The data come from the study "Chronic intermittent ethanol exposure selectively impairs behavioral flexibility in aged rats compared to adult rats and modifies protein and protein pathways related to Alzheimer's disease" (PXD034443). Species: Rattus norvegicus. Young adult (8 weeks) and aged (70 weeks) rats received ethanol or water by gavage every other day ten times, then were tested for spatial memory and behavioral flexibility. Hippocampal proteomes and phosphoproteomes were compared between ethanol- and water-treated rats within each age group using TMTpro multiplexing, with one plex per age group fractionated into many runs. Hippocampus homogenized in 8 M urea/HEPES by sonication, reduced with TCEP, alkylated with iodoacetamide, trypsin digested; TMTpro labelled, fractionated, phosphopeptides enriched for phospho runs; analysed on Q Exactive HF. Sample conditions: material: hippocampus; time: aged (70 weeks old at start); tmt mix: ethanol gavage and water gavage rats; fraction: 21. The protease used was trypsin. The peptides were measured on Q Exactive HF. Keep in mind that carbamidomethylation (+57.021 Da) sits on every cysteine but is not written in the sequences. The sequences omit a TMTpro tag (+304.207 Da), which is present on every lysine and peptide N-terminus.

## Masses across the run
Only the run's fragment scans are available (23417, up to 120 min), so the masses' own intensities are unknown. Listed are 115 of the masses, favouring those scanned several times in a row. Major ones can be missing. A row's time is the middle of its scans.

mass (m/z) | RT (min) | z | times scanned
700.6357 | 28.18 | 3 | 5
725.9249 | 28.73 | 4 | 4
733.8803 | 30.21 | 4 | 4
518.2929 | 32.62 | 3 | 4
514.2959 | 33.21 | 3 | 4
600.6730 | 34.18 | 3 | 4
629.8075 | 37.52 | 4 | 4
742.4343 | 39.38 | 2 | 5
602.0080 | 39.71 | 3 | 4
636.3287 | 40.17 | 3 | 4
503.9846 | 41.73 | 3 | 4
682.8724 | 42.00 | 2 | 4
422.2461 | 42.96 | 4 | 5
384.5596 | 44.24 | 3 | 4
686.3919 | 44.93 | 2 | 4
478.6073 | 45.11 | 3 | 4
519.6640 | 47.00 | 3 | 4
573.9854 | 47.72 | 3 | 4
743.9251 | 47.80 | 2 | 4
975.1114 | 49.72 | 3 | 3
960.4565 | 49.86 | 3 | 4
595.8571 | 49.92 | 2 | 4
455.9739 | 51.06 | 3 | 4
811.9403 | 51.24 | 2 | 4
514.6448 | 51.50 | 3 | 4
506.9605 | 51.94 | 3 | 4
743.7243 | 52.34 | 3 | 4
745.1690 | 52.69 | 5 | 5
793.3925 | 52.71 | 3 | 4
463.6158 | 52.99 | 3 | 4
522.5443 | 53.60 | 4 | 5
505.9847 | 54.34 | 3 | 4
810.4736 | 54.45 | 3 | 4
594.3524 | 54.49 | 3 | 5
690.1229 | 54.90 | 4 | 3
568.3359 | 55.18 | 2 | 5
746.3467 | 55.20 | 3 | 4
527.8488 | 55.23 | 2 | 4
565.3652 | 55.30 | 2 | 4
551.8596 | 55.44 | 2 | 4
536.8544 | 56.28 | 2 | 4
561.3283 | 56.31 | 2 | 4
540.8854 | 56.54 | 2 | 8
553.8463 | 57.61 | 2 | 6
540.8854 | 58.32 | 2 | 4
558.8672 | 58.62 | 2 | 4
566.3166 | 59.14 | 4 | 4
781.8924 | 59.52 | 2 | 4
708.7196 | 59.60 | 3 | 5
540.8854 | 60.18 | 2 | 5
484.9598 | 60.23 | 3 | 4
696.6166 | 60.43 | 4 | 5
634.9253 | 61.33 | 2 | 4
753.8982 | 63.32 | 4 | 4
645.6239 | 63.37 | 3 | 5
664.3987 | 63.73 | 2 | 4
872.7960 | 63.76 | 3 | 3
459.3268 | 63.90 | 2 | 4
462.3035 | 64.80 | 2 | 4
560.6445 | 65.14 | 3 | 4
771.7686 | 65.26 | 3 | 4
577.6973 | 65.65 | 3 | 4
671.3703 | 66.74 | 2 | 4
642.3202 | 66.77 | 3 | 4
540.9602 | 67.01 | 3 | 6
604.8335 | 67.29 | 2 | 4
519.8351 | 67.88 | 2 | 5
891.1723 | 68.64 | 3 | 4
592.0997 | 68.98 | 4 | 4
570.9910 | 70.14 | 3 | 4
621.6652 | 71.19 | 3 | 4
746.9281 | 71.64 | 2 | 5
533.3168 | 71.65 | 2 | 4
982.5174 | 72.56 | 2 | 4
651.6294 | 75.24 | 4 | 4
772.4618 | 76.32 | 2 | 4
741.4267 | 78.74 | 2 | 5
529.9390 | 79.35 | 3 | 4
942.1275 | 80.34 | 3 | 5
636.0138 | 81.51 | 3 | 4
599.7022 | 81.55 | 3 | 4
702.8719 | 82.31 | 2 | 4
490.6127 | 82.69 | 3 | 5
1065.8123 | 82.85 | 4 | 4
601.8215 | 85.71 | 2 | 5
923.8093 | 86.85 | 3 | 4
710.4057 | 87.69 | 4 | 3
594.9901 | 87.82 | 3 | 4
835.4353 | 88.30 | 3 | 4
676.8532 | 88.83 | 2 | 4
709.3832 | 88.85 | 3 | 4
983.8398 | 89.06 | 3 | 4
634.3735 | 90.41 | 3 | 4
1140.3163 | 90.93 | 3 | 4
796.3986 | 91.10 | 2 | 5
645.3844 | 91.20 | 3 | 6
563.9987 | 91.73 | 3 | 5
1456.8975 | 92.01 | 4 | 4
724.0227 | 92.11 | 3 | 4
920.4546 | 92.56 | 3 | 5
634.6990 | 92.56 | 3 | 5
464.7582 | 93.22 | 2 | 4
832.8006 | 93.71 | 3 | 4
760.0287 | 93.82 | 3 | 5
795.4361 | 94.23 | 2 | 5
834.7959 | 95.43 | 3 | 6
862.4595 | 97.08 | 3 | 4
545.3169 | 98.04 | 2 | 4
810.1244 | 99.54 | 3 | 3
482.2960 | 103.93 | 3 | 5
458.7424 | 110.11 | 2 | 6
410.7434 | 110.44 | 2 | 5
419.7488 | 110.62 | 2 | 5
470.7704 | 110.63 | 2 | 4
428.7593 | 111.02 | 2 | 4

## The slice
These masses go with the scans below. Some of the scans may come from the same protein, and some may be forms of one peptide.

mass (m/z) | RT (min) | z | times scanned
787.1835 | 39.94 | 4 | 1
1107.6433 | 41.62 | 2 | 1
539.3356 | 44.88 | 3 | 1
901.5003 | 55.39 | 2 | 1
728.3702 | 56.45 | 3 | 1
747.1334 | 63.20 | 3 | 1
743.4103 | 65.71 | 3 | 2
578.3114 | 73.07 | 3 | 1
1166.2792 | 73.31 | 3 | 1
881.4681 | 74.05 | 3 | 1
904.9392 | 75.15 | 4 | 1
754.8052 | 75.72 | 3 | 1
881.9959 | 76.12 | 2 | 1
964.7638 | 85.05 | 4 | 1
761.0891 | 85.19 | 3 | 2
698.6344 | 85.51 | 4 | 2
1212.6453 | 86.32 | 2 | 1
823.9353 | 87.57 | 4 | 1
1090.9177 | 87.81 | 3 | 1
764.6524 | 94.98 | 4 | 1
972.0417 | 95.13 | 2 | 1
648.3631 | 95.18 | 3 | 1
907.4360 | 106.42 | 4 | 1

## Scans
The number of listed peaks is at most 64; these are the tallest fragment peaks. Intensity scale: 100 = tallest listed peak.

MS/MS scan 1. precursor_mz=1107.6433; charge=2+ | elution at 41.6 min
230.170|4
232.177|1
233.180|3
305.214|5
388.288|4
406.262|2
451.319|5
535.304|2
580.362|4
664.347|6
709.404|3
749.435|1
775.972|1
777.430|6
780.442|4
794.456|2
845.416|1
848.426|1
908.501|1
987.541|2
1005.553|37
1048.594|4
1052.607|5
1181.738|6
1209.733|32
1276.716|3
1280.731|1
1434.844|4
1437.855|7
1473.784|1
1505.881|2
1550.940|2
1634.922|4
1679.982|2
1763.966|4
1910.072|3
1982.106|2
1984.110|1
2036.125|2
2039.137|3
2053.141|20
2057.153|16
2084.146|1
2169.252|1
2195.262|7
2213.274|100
Fragment annotation:
305.214	tag ion
406.262	b_1
451.319	y_1
535.304	b_2
580.362	y_2
664.347	b_3
709.404	y_3
749.435	a_4
775.972	y_8^2
777.430	b_4
780.442	y_4
908.501	y_5
987.541	y_6-18
1005.553	y_6
1181.738	a_5
1209.733	b_5
1434.844	b_7
1437.855	y_7
1505.881	b_8
1550.940	y_8
1634.922	b_9
1679.982	y_9
1763.966	b_10
Possible identities:
1. TEELKPQAEEK, very strong

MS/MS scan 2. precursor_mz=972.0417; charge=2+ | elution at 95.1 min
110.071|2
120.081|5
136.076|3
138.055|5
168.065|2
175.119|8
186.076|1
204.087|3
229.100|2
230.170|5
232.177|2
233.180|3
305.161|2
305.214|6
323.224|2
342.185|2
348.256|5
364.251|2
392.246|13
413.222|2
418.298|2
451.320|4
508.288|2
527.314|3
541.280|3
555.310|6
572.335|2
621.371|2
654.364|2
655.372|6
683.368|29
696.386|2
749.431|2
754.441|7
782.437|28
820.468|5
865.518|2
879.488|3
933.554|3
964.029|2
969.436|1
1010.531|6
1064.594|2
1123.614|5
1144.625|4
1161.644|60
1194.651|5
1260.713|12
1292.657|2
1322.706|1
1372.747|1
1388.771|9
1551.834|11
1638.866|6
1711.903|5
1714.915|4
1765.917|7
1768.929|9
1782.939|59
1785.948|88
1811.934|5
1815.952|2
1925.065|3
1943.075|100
Fragment annotation:
120.081	Imm-F
136.076	Imm-Y
175.119	y_1
229.100	internal PM
305.161	y_2-17
305.214	tag ion
342.185	internal PML
364.251	a_1
392.246	b_1
413.222	internal PMLA
508.288	y_4
527.314	a_2
541.280	internal PMLAQ
555.310	b_2
621.371	y_5
654.364	internal PMLAQL
655.372	a_3
683.368	b_3
749.431	y_6
754.441	a_4
782.437	b_4
820.468	y_7
879.488	b_5
933.554	y_8
1010.531	b_6
1064.594	y_9
1123.614	b_7
1144.625	y_10-17
1161.644	y_10
1194.651	b_8
1260.713	y_11
1322.706	b_9
1388.771	y_12
1551.834	y_13
1943.075	parent
Possible identities:
1. SYQVPMLAQLSVFR, very strong

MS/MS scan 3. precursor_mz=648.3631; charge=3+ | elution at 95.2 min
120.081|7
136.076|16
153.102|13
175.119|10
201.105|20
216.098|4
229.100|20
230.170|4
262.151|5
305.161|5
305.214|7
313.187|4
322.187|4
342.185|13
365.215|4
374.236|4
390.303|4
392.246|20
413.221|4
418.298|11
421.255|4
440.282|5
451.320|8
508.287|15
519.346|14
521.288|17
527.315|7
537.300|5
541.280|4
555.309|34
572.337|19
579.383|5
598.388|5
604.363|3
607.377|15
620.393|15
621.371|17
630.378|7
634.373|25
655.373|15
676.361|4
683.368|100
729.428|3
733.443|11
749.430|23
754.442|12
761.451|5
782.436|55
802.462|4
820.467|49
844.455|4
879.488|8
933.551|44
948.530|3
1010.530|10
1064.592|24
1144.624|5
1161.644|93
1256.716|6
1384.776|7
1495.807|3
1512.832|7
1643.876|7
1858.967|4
Same neutral mass as scan 2, in a different charge state and at about the same time. Recurring here: that scan's y_1, y_4, y_5, y_6, y_7, y_8, y_9 and y_10.
Fragment annotation:
120.081	Imm-F
136.076	Imm-Y
175.119	y_1
201.105	internal PM-28
229.100	internal PM
305.161	y_2-17
305.214	tag ion
313.187	internal LAQ
322.187	y_2
342.185	internal PML
392.246	b_1
413.221	internal PMLA
421.255	y_3
508.287	y_4
527.315	a_2
537.300	b_2-18
541.280	internal PMLAQ
555.309	b_2
621.371	y_5
655.373	a_3
683.368	b_3
749.430	y_6
754.442	a_4
782.436	b_4
802.462	y_7-18
820.467	y_7
879.488	b_5
933.551	y_8
1010.530	b_6
1064.592	y_9
1144.624	y_10-17
1161.644	y_10
Possible identities:
1. SYQVPMLAQLSVFR, very strong

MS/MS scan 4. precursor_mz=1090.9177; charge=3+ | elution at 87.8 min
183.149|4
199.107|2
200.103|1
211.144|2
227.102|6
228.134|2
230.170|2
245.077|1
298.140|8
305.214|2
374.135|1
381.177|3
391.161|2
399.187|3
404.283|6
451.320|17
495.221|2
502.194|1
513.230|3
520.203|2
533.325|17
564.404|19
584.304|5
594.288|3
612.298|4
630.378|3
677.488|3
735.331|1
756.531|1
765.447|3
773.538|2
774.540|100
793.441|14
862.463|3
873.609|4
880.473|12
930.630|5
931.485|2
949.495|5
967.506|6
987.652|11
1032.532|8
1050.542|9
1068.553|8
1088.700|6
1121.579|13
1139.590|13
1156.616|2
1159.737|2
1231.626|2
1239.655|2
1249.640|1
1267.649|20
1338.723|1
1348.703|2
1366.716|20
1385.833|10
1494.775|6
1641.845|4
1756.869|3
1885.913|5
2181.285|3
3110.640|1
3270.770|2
Fragment annotation:
183.149	internal PI-28
199.107	internal EP-28
200.103	internal AQ
211.144	internal PI
227.102	internal EP
228.134	internal QV
245.077	internal DE
298.140	internal PEA
305.214	tag ion
391.161	internal QFD
399.187	internal PEAT
404.283	b_1
451.320	y_1
513.230	internal PEATGG
520.203	internal QFDE
533.325	b_2
564.404	y_2
630.378	b_3
677.488	y_3
756.531	y_4-18
765.447	a_4
774.540	y_4
793.441	b_4
862.463	b_5-18
873.609	y_5
880.473	b_5
930.630	y_6
949.495	b_6-18
967.506	b_6
987.652	y_7
1050.542	b_7-18
1068.553	b_7
1088.700	y_8
1121.579	b_8-18
1139.590	b_8
1159.737	y_9
1239.655	y_21^2
1249.640	b_9-18
1267.649	b_9
1338.723	a_10
1348.703	b_10-18
1366.716	b_10
1385.833	y_11
1494.775	b_11
1641.845	b_12
1756.869	b_13
1885.913	b_14
Possible identities:
1. VEPYSSTAQVQFDEPEATGGVPILK, very strong

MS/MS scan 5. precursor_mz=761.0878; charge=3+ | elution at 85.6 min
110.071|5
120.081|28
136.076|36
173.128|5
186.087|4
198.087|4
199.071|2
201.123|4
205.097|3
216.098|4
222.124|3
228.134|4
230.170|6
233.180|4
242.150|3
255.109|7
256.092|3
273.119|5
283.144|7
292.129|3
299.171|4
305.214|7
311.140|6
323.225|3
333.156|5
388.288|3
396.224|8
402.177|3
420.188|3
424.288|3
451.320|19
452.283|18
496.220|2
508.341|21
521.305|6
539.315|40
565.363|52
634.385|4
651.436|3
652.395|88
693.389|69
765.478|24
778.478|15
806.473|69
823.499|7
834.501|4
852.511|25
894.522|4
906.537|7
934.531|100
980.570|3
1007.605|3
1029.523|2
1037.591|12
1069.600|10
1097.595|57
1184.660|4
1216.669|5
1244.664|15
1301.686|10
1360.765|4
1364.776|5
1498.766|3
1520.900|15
Fragment annotation:
120.081	Imm-F
136.076	Imm-Y
173.128	internal SL-28
186.087	internal GQ
198.087	internal QS-18
201.123	internal SL
205.097	internal FG
216.098	internal QS
242.150	internal LQ
255.109	internal GQS-18
273.119	internal GQS
283.144	internal YF-28
292.129	internal QY
299.171	internal GLQ
305.214	tag ion
311.140	internal YF
333.156	internal FGQ
396.224	internal PGLQ
420.188	internal FGQS
424.288	a_1
451.320	y_1
452.283	b_1
496.220	internal QYFG
508.341	y_2
521.305	b_2-18
539.315	b_2
565.363	y_3
634.385	y_4-18
652.395	y_4
693.389	b_4
765.478	y_5
778.478	a_5
806.473	b_5
834.501	y_6-18
852.511	y_6
906.537	a_6
934.531	b_6
980.570	y_7
1037.591	y_8
1069.600	a_7
1097.595	b_7
1184.660	y_9
1216.669	a_8
1244.664	b_8
1301.686	b_9
1498.766	b_11-18
Possible identities:
1. FSPGLQYFGQSLSGGK, very strong

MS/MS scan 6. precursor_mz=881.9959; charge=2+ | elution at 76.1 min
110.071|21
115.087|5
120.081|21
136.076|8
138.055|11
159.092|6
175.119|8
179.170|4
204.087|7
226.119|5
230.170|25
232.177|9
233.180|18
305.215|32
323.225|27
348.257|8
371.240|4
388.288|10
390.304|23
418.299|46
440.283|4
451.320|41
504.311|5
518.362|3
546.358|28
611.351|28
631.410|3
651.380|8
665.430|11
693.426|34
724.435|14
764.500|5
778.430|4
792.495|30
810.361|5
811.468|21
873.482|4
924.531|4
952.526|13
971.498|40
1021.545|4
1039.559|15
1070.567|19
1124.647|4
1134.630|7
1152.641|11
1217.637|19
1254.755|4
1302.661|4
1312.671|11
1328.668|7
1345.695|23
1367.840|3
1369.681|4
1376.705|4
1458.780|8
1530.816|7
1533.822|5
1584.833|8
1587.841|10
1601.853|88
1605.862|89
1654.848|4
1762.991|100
Fragment annotation:
120.081	Imm-F
305.215	tag ion
390.304	a_1
418.299	b_1
451.320	y_1
518.362	a_2
546.358	b_2
611.351	y_2
665.430	a_3
693.426	b_3
724.435	y_3
764.500	a_4
792.495	b_4
811.468	y_4
873.482	parent-17^2
924.531	a_5
952.526	b_5
971.498	y_5
1021.545	b_6-18
1039.559	b_6
1070.567	y_6
1124.647	a_7
1134.630	b_7-18
1152.641	b_7
1217.637	y_7
1312.671	b_8
1328.668	y_8-17
1345.695	y_8
1762.991	parent
Possible identities:
1. IQFVCSLCK, very strong

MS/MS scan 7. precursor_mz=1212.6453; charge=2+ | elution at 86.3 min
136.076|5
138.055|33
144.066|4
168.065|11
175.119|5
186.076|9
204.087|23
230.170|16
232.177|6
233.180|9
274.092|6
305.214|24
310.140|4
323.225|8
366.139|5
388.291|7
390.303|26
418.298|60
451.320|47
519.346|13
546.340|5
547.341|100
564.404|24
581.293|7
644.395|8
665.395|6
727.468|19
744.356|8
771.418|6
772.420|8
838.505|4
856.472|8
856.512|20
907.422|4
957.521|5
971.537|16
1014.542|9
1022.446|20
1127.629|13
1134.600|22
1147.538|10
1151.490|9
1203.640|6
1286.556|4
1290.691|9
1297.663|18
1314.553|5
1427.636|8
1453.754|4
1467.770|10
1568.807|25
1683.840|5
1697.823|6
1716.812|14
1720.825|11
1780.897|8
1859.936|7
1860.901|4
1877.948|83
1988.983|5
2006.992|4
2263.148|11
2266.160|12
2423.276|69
Fragment annotation:
136.076	Imm-Y
305.214	tag ion
310.140	internal PPD
390.303	a_1
418.298	b_1
451.320	y_1
519.346	a_2
547.341	b_2
564.404	y_2
581.293	internal PPDTGL
644.395	b_3
727.468	y_3
838.505	y_4-18
856.472	b_5
856.512	y_4
957.521	b_6
971.537	y_5
1014.542	b_7
1127.629	b_8
1134.600	y_6
1203.640	parent-18^2
1290.691	b_9
1297.663	y_7
1453.754	b_10
1467.770	y_9
1683.840	y_11
1697.823	b_12
1780.897	y_12
1859.936	y_13-18
1860.901	b_13
1877.948	y_13
1988.983	y_14-18
2006.992	y_14
Possible identities:
1. IEPPDTGLYYDEYLK, very strong

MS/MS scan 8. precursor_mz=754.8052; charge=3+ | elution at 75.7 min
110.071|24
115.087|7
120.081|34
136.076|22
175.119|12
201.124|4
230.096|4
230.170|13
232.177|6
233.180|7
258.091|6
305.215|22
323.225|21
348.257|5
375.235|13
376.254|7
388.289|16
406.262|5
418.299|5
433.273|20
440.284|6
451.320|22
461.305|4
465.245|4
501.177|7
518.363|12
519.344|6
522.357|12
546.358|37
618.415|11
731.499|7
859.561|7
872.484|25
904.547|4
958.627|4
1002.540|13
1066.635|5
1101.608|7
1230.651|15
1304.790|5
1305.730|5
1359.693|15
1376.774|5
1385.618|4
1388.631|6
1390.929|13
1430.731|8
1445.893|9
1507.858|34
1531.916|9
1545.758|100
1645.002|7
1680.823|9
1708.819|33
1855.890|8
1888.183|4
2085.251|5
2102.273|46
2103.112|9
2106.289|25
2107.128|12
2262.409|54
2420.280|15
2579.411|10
Fragment annotation:
175.119	y_1
305.215	tag ion
375.235	y_3
406.262	b_1
519.344	b_2
618.415	b_3
731.499	b_4
859.561	b_5
872.484	y_8
958.627	b_6
1304.790	y_9
1390.929	b_7
1531.916	y_11
1645.002	y_12
1888.183	b_12
2262.409	parent
Possible identities:
1. TLVIQVKPLTADSIR, strong

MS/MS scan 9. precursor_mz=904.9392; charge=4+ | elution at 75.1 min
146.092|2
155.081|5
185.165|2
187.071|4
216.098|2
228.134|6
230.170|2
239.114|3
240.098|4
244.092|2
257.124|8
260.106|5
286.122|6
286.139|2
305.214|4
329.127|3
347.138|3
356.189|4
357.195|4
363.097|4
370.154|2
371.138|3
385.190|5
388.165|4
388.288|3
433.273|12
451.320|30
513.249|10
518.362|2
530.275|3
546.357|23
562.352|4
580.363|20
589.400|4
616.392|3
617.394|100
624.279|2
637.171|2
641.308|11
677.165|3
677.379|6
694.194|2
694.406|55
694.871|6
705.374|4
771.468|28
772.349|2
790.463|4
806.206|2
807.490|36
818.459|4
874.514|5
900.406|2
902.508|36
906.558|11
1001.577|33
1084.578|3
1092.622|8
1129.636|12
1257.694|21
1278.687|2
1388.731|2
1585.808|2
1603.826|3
Fragment annotation:
155.081	internal PG
187.071	internal GE
216.098	internal QS
228.134	internal VQ
244.092	internal NE
257.124	internal QQ
260.106	internal QM
286.122	internal PGM
286.139	internal GEV
305.214	tag ion
329.127	internal MQS-18
347.138	internal MQS
363.097	internal CSD
385.190	internal PGMV
388.165	internal QQM
433.273	b_1
451.320	y_1
513.249	internal PGMVQ
518.362	a_2
546.357	b_2
562.352	y_2-18
580.363	y_2
589.400	a_3
617.394	b_3
641.308	internal PGMVQQ
677.379	y_3-17
694.406	y_3
771.468	b_5
790.463	y_4-17
807.490	y_4
874.514	a_6
902.508	b_6
906.558	y_5
1001.577	b_7
1092.622	y_7
1129.636	b_8
1257.694	b_9
1278.687	y_9
1388.731	b_10
1585.808	b_12-18
1603.826	b_12
Possible identities:
1. QLAPGMVQQMQSVCSDCNGEGEVINEK, very strong

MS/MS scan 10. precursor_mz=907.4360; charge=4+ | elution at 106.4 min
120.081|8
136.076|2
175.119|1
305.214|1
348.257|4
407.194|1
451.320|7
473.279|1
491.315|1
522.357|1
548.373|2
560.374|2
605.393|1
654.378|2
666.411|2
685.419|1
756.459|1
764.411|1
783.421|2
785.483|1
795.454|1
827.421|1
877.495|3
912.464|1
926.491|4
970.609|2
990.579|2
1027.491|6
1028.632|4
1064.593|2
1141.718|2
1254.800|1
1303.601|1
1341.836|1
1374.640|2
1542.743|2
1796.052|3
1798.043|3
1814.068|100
Fragment annotation:
120.081	Imm-F
136.076	Imm-Y
305.214	tag ion
451.320	y_1
491.315	b_2
654.378	b_3
666.411	y_3
783.421	b_4
795.454	y_4
912.464	b_5
926.491	y_5
1027.491	b_6
1303.601	b_8
1374.640	b_9
Possible identities:
1. SVYEEDFEAPFLEMSAEFFQMESQK, strong

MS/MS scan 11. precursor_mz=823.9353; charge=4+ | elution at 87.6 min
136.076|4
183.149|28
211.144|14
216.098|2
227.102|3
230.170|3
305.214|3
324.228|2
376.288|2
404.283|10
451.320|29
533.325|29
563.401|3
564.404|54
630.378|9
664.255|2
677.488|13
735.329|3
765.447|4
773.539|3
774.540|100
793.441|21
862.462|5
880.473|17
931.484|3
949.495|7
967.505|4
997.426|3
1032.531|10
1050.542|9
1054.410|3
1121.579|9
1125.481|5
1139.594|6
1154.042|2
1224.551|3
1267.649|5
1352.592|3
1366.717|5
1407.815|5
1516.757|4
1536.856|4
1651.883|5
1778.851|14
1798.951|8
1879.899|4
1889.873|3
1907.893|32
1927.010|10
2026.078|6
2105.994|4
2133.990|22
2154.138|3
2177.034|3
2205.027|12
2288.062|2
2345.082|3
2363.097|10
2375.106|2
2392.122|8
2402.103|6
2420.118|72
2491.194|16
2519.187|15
Relative to scan 4, the neutral mass is about 21.98 Da heavier. Recurring here: that scan's b_6, b_8, b_9, b_10, y_1, y_2, y_3 and y_4. Shifted by that mass: that scan's b_14 to 1907.893.
Fragment annotation:
136.076	Imm-Y
183.149	internal PI-28
211.144	internal PI
216.098	internal TGG
227.102	internal EP
305.214	tag ion
324.228	internal PIL
376.288	a_1
404.283	b_1
451.320	y_1
533.325	b_2
564.404	y_2
630.378	b_3
677.488	y_3
765.447	a_4
774.540	y_4
793.441	b_4
862.462	b_5-18
880.473	b_5
949.495	b_6-18
967.505	b_6
1050.542	b_7-18
1121.579	b_8-18
1139.594	b_8
1267.649	b_9
1366.717	b_10
1536.856	y_12
1651.883	y_13
1798.951	y_14
1879.899	a_14
1889.873	b_14-18
1907.893	b_14
1927.010	y_15
2026.078	y_16
2105.994	a_16
2133.990	b_16
2154.138	y_17
2177.034	a_17
2205.027	b_17
2288.062	b_18-18
2345.082	b_19-18
2363.097	b_19
2392.122	a_20
2402.103	b_20-18
2420.118	b_20
2491.194	a_21
2519.187	b_21
Possible identities:
1. VEPYSSTAQVQFDEPEATGGVPILK with a sodium ion in place of a proton (+21.982 Da); the site is not settled, strong

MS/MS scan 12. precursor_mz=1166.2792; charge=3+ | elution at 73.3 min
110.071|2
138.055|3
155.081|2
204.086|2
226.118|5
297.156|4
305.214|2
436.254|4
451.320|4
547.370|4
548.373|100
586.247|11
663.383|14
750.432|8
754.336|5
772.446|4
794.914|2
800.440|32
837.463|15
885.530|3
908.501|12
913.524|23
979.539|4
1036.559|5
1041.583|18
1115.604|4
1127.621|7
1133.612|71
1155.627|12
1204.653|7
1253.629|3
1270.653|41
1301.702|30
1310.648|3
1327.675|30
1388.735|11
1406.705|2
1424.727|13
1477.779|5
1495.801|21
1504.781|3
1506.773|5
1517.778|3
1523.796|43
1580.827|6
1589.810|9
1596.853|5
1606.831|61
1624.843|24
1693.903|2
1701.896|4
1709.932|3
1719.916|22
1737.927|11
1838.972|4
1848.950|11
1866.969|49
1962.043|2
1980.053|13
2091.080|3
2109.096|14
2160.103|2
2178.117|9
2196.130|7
Fragment annotation:
110.071	Imm-H
155.081	internal GP
226.118	internal APG
297.156	internal APGA
305.214	tag ion
436.254	b_1
451.320	y_1
548.373	y_2
663.383	b_3
750.432	y_4
772.446	a_4
800.440	b_4
837.463	y_5
885.530	a_5
908.501	y_6
913.524	b_5
979.539	y_7
1036.559	y_8
1041.583	b_6
1115.604	y_9-18
1133.612	y_9
1155.627	b_7
1204.653	y_10
1253.629	b_8-17
1270.653	b_8
1301.702	y_11
1310.648	b_9-17
1327.675	b_9
1388.735	y_12
1406.705	b_10-18
1424.727	b_10
1495.801	a_11
1506.773	b_11-17
1517.778	y_13
1523.796	b_11
1596.853	a_12
1606.831	b_12-18
1624.843	b_12
1709.932	a_13
1719.916	b_13-18
1737.927	b_13
1838.972	a_14
1848.950	b_14-18
1866.969	b_14
1962.043	b_15-18
1980.053	b_15
2091.080	b_16-18
2109.096	b_16
2178.117	b_17-18
2196.130	b_17
Possible identities:
1. MQVHIQNDGPVTIELESPAPGAASSDPK, very strong

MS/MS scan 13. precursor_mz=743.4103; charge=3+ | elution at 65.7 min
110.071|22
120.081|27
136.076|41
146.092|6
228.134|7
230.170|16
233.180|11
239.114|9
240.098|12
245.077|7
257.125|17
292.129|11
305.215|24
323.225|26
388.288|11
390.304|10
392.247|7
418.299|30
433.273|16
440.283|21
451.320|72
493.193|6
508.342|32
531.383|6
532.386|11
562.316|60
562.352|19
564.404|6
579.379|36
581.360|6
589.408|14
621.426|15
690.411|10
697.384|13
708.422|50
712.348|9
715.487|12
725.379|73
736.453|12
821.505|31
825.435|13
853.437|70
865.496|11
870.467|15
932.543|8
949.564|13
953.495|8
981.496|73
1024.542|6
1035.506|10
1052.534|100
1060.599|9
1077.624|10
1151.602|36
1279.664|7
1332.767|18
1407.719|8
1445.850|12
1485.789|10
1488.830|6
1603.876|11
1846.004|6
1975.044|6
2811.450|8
Fragment annotation:
136.076	Imm-Y
228.134	internal VQ
257.125	internal QQ
292.129	internal YQ
305.215	tag ion
433.273	b_1
451.320	y_1
562.316	b_2
562.352	y_2-17
579.379	y_2
690.411	y_3-18
697.384	a_3
708.422	y_3
725.379	b_3
821.505	y_4
853.437	b_4
932.543	y_5-17
949.564	y_5
953.495	a_5
981.496	b_5
1024.542	a_6
1035.506	b_6-17
1052.534	b_6
1060.599	y_6-17
1077.624	y_6
1151.602	b_7
1279.664	b_8
1407.719	b_9
Possible identities:
1. QEYQQAVQQLEQK, very strong

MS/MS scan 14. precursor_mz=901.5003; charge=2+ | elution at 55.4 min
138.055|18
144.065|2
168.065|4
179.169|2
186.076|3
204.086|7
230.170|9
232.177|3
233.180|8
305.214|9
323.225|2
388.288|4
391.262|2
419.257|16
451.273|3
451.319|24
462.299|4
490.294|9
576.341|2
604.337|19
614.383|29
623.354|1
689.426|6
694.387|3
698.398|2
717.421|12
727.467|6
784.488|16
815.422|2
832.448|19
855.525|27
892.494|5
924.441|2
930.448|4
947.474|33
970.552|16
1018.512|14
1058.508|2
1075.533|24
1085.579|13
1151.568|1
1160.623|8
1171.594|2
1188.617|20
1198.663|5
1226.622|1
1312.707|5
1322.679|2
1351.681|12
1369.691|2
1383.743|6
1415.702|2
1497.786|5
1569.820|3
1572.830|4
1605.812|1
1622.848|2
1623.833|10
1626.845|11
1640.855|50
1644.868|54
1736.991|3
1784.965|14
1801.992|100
Fragment annotation:
305.214	tag ion
391.262	a_1
419.257	b_1
451.319	y_1
462.299	a_2
490.294	b_2
576.341	a_3
604.337	b_3
614.383	y_2
689.426	a_4
717.421	b_4
727.467	y_3
784.488	y_4
815.422	b_5-17
832.448	b_5
855.525	y_5
892.494	parent-18^2
930.448	b_6-17
947.474	b_6
970.552	y_6
1018.512	b_7
1058.508	b_8-17
1075.533	b_8
1085.579	y_7
1160.623	a_9
1171.594	b_9-17
1188.617	b_9
1198.663	y_8
1312.707	y_9
1351.681	b_10
1383.743	y_10
1801.992	parent
Possible identities:
1. NANIDDAGIYK, very strong

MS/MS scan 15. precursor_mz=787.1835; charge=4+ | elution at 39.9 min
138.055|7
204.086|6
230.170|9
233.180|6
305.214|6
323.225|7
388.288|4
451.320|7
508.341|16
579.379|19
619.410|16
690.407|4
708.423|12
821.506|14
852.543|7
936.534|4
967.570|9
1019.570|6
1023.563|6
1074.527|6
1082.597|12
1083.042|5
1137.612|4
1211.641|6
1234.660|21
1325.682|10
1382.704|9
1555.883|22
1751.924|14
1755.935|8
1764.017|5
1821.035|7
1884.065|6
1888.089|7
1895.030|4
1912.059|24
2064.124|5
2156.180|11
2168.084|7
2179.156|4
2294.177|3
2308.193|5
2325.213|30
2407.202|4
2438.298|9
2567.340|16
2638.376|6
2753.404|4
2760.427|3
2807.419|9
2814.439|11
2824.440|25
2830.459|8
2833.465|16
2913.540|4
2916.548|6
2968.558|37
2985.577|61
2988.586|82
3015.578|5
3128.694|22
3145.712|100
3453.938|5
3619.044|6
Fragment annotation:
305.214	tag ion
451.320	y_1
508.341	y_2
579.379	y_3
690.407	y_4-18
708.423	y_4
821.506	y_5
852.543	b_2
936.534	y_6
967.570	b_3
1023.563	y_7
1082.597	b_4
1137.612	y_8
1211.641	b_5
1234.660	y_9
1325.682	b_6
1382.704	b_7
1764.017	y_11
1821.035	y_12
1884.065	a_9
1895.030	b_9-17
1912.059	b_9
2064.124	y_14
2179.156	y_15
2294.177	y_16
2308.193	b_13-17
2325.213	b_13
2438.298	b_14
2567.340	b_15
2638.376	b_16
3145.712	parent
Possible identities:
1. KDDDENGPKPNSDLEAGK, very strong

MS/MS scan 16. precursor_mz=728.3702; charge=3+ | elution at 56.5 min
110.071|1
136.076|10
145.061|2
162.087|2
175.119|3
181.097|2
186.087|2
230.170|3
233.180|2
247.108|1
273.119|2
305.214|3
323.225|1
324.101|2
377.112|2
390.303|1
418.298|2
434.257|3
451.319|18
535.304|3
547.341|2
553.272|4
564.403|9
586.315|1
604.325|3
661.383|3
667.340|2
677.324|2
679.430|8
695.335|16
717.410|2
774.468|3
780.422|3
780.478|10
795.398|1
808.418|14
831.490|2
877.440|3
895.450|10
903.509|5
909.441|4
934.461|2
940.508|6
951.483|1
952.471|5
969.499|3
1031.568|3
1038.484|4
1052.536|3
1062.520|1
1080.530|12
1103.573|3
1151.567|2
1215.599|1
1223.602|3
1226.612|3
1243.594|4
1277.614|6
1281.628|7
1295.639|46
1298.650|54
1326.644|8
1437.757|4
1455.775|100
Fragment annotation:
136.076	Imm-Y
273.119	internal SGQ
305.214	tag ion
377.112	internal CTD
434.257	b_1
451.319	y_1
535.304	b_2
564.403	y_2
667.340	a_3
677.324	b_3-18
679.430	y_3
695.335	b_3
780.422	a_4
780.478	y_4
808.418	b_4
877.440	b_5-18
895.450	b_5
934.461	b_6-18
940.508	y_5
952.471	b_6
1052.536	a_7
1062.520	b_7-18
1080.530	b_7
1103.573	y_6
1215.599	a_8
1243.594	b_8
Possible identities:
1. ETCLSGQYCTDIK, very strong

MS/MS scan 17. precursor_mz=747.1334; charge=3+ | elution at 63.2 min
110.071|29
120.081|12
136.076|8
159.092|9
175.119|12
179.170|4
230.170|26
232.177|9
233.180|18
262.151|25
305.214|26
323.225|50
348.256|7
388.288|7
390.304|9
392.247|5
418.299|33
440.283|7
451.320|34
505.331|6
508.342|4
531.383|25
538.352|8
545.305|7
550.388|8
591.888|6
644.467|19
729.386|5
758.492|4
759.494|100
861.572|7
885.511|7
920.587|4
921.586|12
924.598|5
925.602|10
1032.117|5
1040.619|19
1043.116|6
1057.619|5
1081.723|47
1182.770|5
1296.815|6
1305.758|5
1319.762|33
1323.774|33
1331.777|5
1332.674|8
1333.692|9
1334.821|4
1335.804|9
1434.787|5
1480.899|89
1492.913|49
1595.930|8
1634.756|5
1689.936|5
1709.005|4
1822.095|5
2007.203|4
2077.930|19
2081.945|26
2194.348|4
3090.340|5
Fragment annotation:
136.076	Imm-Y
305.214	tag ion
390.304	a_1
418.299	b_1
451.320	y_1
531.383	b_2
644.467	b_3
1595.930	y_8
1709.005	y_9
1822.095	y_10
Possible identities:
1. LLLETYLPSKK with a sodium ion in place of a proton (+21.982 Da); the site is not settled, weak

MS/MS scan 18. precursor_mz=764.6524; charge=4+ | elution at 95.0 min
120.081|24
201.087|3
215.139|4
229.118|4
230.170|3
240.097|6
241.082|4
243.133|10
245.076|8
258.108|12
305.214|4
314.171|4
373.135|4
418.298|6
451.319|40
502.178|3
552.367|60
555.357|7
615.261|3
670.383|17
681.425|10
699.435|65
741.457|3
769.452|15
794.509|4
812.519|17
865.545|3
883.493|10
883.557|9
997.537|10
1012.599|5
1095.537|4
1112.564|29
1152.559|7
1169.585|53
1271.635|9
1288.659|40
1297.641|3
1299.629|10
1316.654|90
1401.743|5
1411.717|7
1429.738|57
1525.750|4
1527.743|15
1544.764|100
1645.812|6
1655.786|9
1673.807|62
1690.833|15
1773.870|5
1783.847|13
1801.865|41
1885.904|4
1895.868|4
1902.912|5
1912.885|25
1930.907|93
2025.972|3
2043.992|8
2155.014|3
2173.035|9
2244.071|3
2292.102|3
Fragment annotation:
120.081	Imm-F
201.087	internal EA
215.139	internal EL-28
229.118	internal LD
240.097	internal EQ-18
243.133	internal EL
245.076	internal DE
258.108	internal EQ
305.214	tag ion
314.171	internal LEA
373.135	internal DEQ
418.298	b_1
451.319	y_1
502.178	internal DEQE
552.367	y_2
555.357	b_2
670.383	b_3
681.425	y_3-18
699.435	y_3
741.457	a_4
769.452	b_4
794.509	y_4-18
812.519	y_4
865.545	y_5-18
883.493	b_5
883.557	y_5
997.537	b_6
1012.599	y_6
1095.537	b_7-17
1112.564	b_7
1152.559	b_8-17
1169.585	b_8
1288.659	a_9
1299.629	b_9-17
1316.654	b_9
1401.743	a_10
1411.717	b_10-18
1429.738	b_10
1527.743	b_11-17
1544.764	b_11
1645.812	a_12
1655.786	b_12-18
1673.807	b_12
1773.870	a_13
1783.847	b_13-18
1801.865	b_13
1902.912	a_14
1912.885	b_14-18
1930.907	b_14
2025.972	b_15-18
2043.992	b_15
2155.014	b_16-18
2173.035	b_16
2244.071	b_17
Possible identities:
1. LHDVNNDGFLDEQELEALFTK, very strong

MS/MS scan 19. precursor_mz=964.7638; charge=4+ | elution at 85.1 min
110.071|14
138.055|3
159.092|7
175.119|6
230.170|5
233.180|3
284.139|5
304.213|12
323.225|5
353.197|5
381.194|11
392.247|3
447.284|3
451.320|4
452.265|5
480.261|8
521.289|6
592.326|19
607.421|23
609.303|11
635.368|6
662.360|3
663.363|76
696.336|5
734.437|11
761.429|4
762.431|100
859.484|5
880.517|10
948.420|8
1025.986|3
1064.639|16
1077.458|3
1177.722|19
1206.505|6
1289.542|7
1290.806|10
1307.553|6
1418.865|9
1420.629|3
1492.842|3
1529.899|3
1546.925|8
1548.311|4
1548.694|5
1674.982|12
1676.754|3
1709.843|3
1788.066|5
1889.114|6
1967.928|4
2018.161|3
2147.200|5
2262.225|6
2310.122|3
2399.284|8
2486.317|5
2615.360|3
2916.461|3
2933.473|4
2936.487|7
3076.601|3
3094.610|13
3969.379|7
Fragment annotation:
110.071	Imm-H
159.092	Imm-W
175.119	y_1
284.139	internal PW
304.213	y_2^2
381.194	internal PPW
392.247	b_1
480.261	internal VPPW
521.289	b_2
592.326	b_3
607.421	y_2
609.303	internal PPWVE
635.368	a_4
663.363	b_4
696.336	internal PPWVES
734.437	a_5
762.431	b_5
859.484	b_6
880.517	y_5
1025.986	b_16-18^2
1064.639	y_7
1177.722	y_8
1290.806	y_9
1418.865	y_10
1529.899	y_11-17
1546.925	y_11
1674.982	y_12
1709.843	b_13
1788.066	y_13
1889.114	y_14
1967.928	b_15
2018.161	y_15
2147.200	y_16
2262.225	y_17
2310.122	b_18
2399.284	y_18
2486.317	y_19
2615.360	y_20
3076.601	y_24-18
3094.610	y_24
Possible identities:
1. SEAAVPPWVESHDEETIQQQILALSADKR, very strong

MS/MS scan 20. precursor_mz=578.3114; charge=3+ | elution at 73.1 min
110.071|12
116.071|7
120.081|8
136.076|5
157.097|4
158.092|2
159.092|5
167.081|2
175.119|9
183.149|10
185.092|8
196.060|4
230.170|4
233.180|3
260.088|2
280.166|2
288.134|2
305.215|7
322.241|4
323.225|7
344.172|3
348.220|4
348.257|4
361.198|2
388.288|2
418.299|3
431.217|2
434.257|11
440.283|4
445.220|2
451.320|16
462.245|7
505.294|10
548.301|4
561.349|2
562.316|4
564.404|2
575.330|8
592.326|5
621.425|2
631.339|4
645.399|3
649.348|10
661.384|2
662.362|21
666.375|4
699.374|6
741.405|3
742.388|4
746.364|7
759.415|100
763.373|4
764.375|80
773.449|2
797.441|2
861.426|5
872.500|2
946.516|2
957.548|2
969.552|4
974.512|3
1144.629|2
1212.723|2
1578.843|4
Fragment annotation:
157.097	internal PS-28
158.092	y_1-17
159.092	Imm-W
167.081	internal PS-18
175.119	y_1
185.092	internal PS
260.088	internal SGD
288.134	internal TW
305.215	tag ion
344.172	y_2-17
361.198	y_2
434.257	b_1
445.220	y_3-17
462.245	y_3
505.294	b_2
575.330	y_4
592.326	b_3
631.339	b_4-18
649.348	b_4
662.362	y_5
741.405	y_6-18
742.388	y_6-17
746.364	b_5-18
759.415	y_6
764.375	b_5
861.426	b_6
872.500	y_7
946.516	a_7
969.552	y_8
974.512	b_7
Possible identities:
1. EASGDPIPSITWR, very strong

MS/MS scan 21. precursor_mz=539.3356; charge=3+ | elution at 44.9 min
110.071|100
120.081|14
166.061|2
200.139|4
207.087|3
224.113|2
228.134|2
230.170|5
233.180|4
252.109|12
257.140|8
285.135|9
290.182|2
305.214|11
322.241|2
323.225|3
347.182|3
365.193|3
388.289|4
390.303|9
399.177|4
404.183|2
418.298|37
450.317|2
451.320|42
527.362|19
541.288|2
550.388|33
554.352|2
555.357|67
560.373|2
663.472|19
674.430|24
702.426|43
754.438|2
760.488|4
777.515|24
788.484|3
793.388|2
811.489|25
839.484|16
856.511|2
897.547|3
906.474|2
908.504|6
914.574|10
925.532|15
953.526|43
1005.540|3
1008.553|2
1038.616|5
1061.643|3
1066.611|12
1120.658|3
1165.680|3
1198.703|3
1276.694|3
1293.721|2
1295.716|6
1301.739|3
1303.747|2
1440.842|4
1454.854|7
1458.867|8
Fragment annotation:
110.071	Imm-H
120.081	Imm-F
200.139	internal NL-28
224.113	internal HN-28
228.134	internal NL
252.109	internal HN
257.140	internal HF-28
285.135	internal HF
305.214	tag ion
365.193	internal HNL
390.303	a_1
399.177	internal FHN
418.298	b_1
451.320	y_1
527.362	a_2
550.388	y_2
555.357	b_2
663.472	y_3
674.430	a_3
702.426	b_3
760.488	y_4-17
777.515	y_4
811.489	a_4
839.484	b_4
897.547	y_5-17
914.574	y_5
925.532	a_5
953.526	b_5
1038.616	a_6
1061.643	y_6
1066.611	b_6
1165.680	b_7
1198.703	y_7
Possible identities:
1. LHFHNLVK, very strong

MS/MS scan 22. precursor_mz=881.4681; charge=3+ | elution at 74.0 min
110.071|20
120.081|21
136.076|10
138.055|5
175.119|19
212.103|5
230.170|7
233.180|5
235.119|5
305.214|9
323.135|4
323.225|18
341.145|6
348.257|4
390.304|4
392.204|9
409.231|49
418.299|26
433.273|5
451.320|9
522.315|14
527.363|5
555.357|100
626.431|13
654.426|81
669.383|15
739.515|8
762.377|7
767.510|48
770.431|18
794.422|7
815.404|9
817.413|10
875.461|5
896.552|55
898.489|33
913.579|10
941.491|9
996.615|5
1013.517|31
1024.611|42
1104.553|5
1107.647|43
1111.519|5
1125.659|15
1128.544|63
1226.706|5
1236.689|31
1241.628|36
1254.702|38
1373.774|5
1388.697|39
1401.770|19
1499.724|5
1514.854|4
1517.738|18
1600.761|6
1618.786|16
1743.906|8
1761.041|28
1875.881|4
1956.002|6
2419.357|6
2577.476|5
Fragment annotation:
110.071	Imm-H
120.081	Imm-F
175.119	y_1
235.119	internal PH
305.214	tag ion
390.304	a_1
392.204	y_3-17
409.231	y_3
418.299	b_1
522.315	y_4
527.363	a_2
555.357	b_2
626.431	a_3
654.426	b_3
669.383	y_5
739.515	a_4
767.510	b_4
770.431	y_6
875.461	parent-18^3
896.552	b_5
898.489	y_7
996.615	a_6
1013.517	y_8
1024.611	b_6
1107.647	b_7-18
1111.519	y_9-17
1125.659	b_7
1128.544	y_9
1226.706	a_8
1236.689	b_8-18
1241.628	y_10
1254.702	b_8
1373.774	a_9
1388.697	y_11
1401.770	b_9
1499.724	y_12-18
1514.854	b_10
1517.738	y_12
1618.786	y_13
1875.881	y_15
1956.002	b_14-18
Possible identities:
1. IHVIEQTEFIDDQTFLPHR, very strong

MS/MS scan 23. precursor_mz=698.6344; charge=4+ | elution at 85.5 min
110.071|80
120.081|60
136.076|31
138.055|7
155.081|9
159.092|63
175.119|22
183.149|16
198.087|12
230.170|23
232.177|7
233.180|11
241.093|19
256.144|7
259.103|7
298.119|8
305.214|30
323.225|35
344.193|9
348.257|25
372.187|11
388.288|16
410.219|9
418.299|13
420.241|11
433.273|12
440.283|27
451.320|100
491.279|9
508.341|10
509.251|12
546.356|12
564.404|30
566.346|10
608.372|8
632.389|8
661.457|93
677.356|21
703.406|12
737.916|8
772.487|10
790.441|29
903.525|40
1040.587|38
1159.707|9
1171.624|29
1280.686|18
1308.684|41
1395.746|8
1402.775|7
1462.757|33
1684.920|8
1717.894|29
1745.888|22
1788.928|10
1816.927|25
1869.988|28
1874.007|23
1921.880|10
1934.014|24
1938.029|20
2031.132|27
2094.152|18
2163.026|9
Fragment annotation:
110.071	Imm-H
155.081	internal PG
159.092	Imm-W
305.214	tag ion
420.241	b_1
451.320	y_1
491.279	b_2
509.251	internal PGPWA
564.404	y_2
661.457	y_3
677.356	b_3
772.487	y_4-17
790.441	b_4
903.525	b_5
1040.587	b_6
1171.624	b_7
1280.686	a_8
1308.684	b_8
1462.757	b_10
1717.894	a_12
1745.888	b_12
1788.928	a_13
1816.927	b_13
Possible identities:
1. DAWLLHMHPGPWAWQPLK, very strong

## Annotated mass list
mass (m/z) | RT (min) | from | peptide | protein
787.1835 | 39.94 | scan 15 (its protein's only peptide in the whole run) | KDDDENGPKPNSDLEAGK | Scn1a (rests on one peptide)
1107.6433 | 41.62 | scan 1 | TEELKPQAEEK | G3bp2
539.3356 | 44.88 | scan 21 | LHFHNLVK | Nop56
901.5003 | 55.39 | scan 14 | NANIDDAGIYK | Ncam1
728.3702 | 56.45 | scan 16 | ETCLSGQYCTDIK | Arhgap5
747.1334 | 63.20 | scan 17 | LLLETYLPSKK with a sodium ion in place of a proton (+21.982 Da) (unlocalised) (only a guess) | Nop56, if the peptide is right
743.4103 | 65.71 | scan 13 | QEYQQAVQQLEQK | Nucb2
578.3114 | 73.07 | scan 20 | EASGDPIPSITWR | Ncam1
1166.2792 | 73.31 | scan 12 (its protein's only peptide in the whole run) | MQVHIQNDGPVTIELESPAPGAASSDPK | Dtd1 (rests on one peptide)
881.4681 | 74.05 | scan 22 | IHVIEQTEFIDDQTFLPHR | Arhgap5
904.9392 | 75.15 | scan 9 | QLAPGMVQQMQSVCSDCNGEGEVINEK | Dnaja2
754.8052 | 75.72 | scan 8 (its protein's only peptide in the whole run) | TLVIQVKPLTADSIR | Flrt1 (rests on one peptide)
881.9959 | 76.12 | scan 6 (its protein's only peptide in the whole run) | IQFVCSLCK | Akap8l (rests on one peptide)
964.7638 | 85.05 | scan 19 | SEAAVPPWVESHDEETIQQQILALSADKR | Syap1
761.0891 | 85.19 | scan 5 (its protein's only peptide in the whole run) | FSPGLQYFGQSLSGGK | Itgam (rests on one peptide)
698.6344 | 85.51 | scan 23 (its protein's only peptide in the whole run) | DAWLLHMHPGPWAWQPLK | Fbxo42 (rests on one peptide)
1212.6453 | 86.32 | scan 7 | IEPPDTGLYYDEYLK | Nucb2
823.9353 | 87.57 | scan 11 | VEPYSSTAQVQFDEPEATGGVPILK with a sodium ion in place of a proton (+21.982 Da) (unlocalised) | Ncam1
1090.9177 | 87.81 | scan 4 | VEPYSSTAQVQFDEPEATGGVPILK | Ncam1
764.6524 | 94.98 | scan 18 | LHDVNNDGFLDEQELEALFTK | Nucb2
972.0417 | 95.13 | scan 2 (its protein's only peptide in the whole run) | SYQVPMLAQLSVFR | Serpine2 (rests on one peptide)
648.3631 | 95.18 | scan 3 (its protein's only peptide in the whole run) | SYQVPMLAQLSVFR | Serpine2 (rests on one peptide)
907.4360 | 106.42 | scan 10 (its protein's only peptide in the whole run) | SVYEEDFEAPFLEMSAEFFQMESQK | Cul3 (rests on one peptide)

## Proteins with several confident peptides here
- Scans 4, 11, 14 and 20: 3 peptides of Neural cell adhesion molecule 1 (Ncam1, P13596). These scans cover residues 85-95, 331-343 and 519-543 of its 858 residues.
- Scans 7, 13 and 18: 3 peptides of Nucleobindin-2 (Nucb2, Q9JI85). These scans cover residues 45-59, 252-272 and 387-399 of its 420 residues.
- Scans 16 and 22: 2 peptides of Rho GTPase-activating protein 5 (Arhgap5, A6HBI5). These scans cover residues 90-108 and 555-567 of its 1503 residues.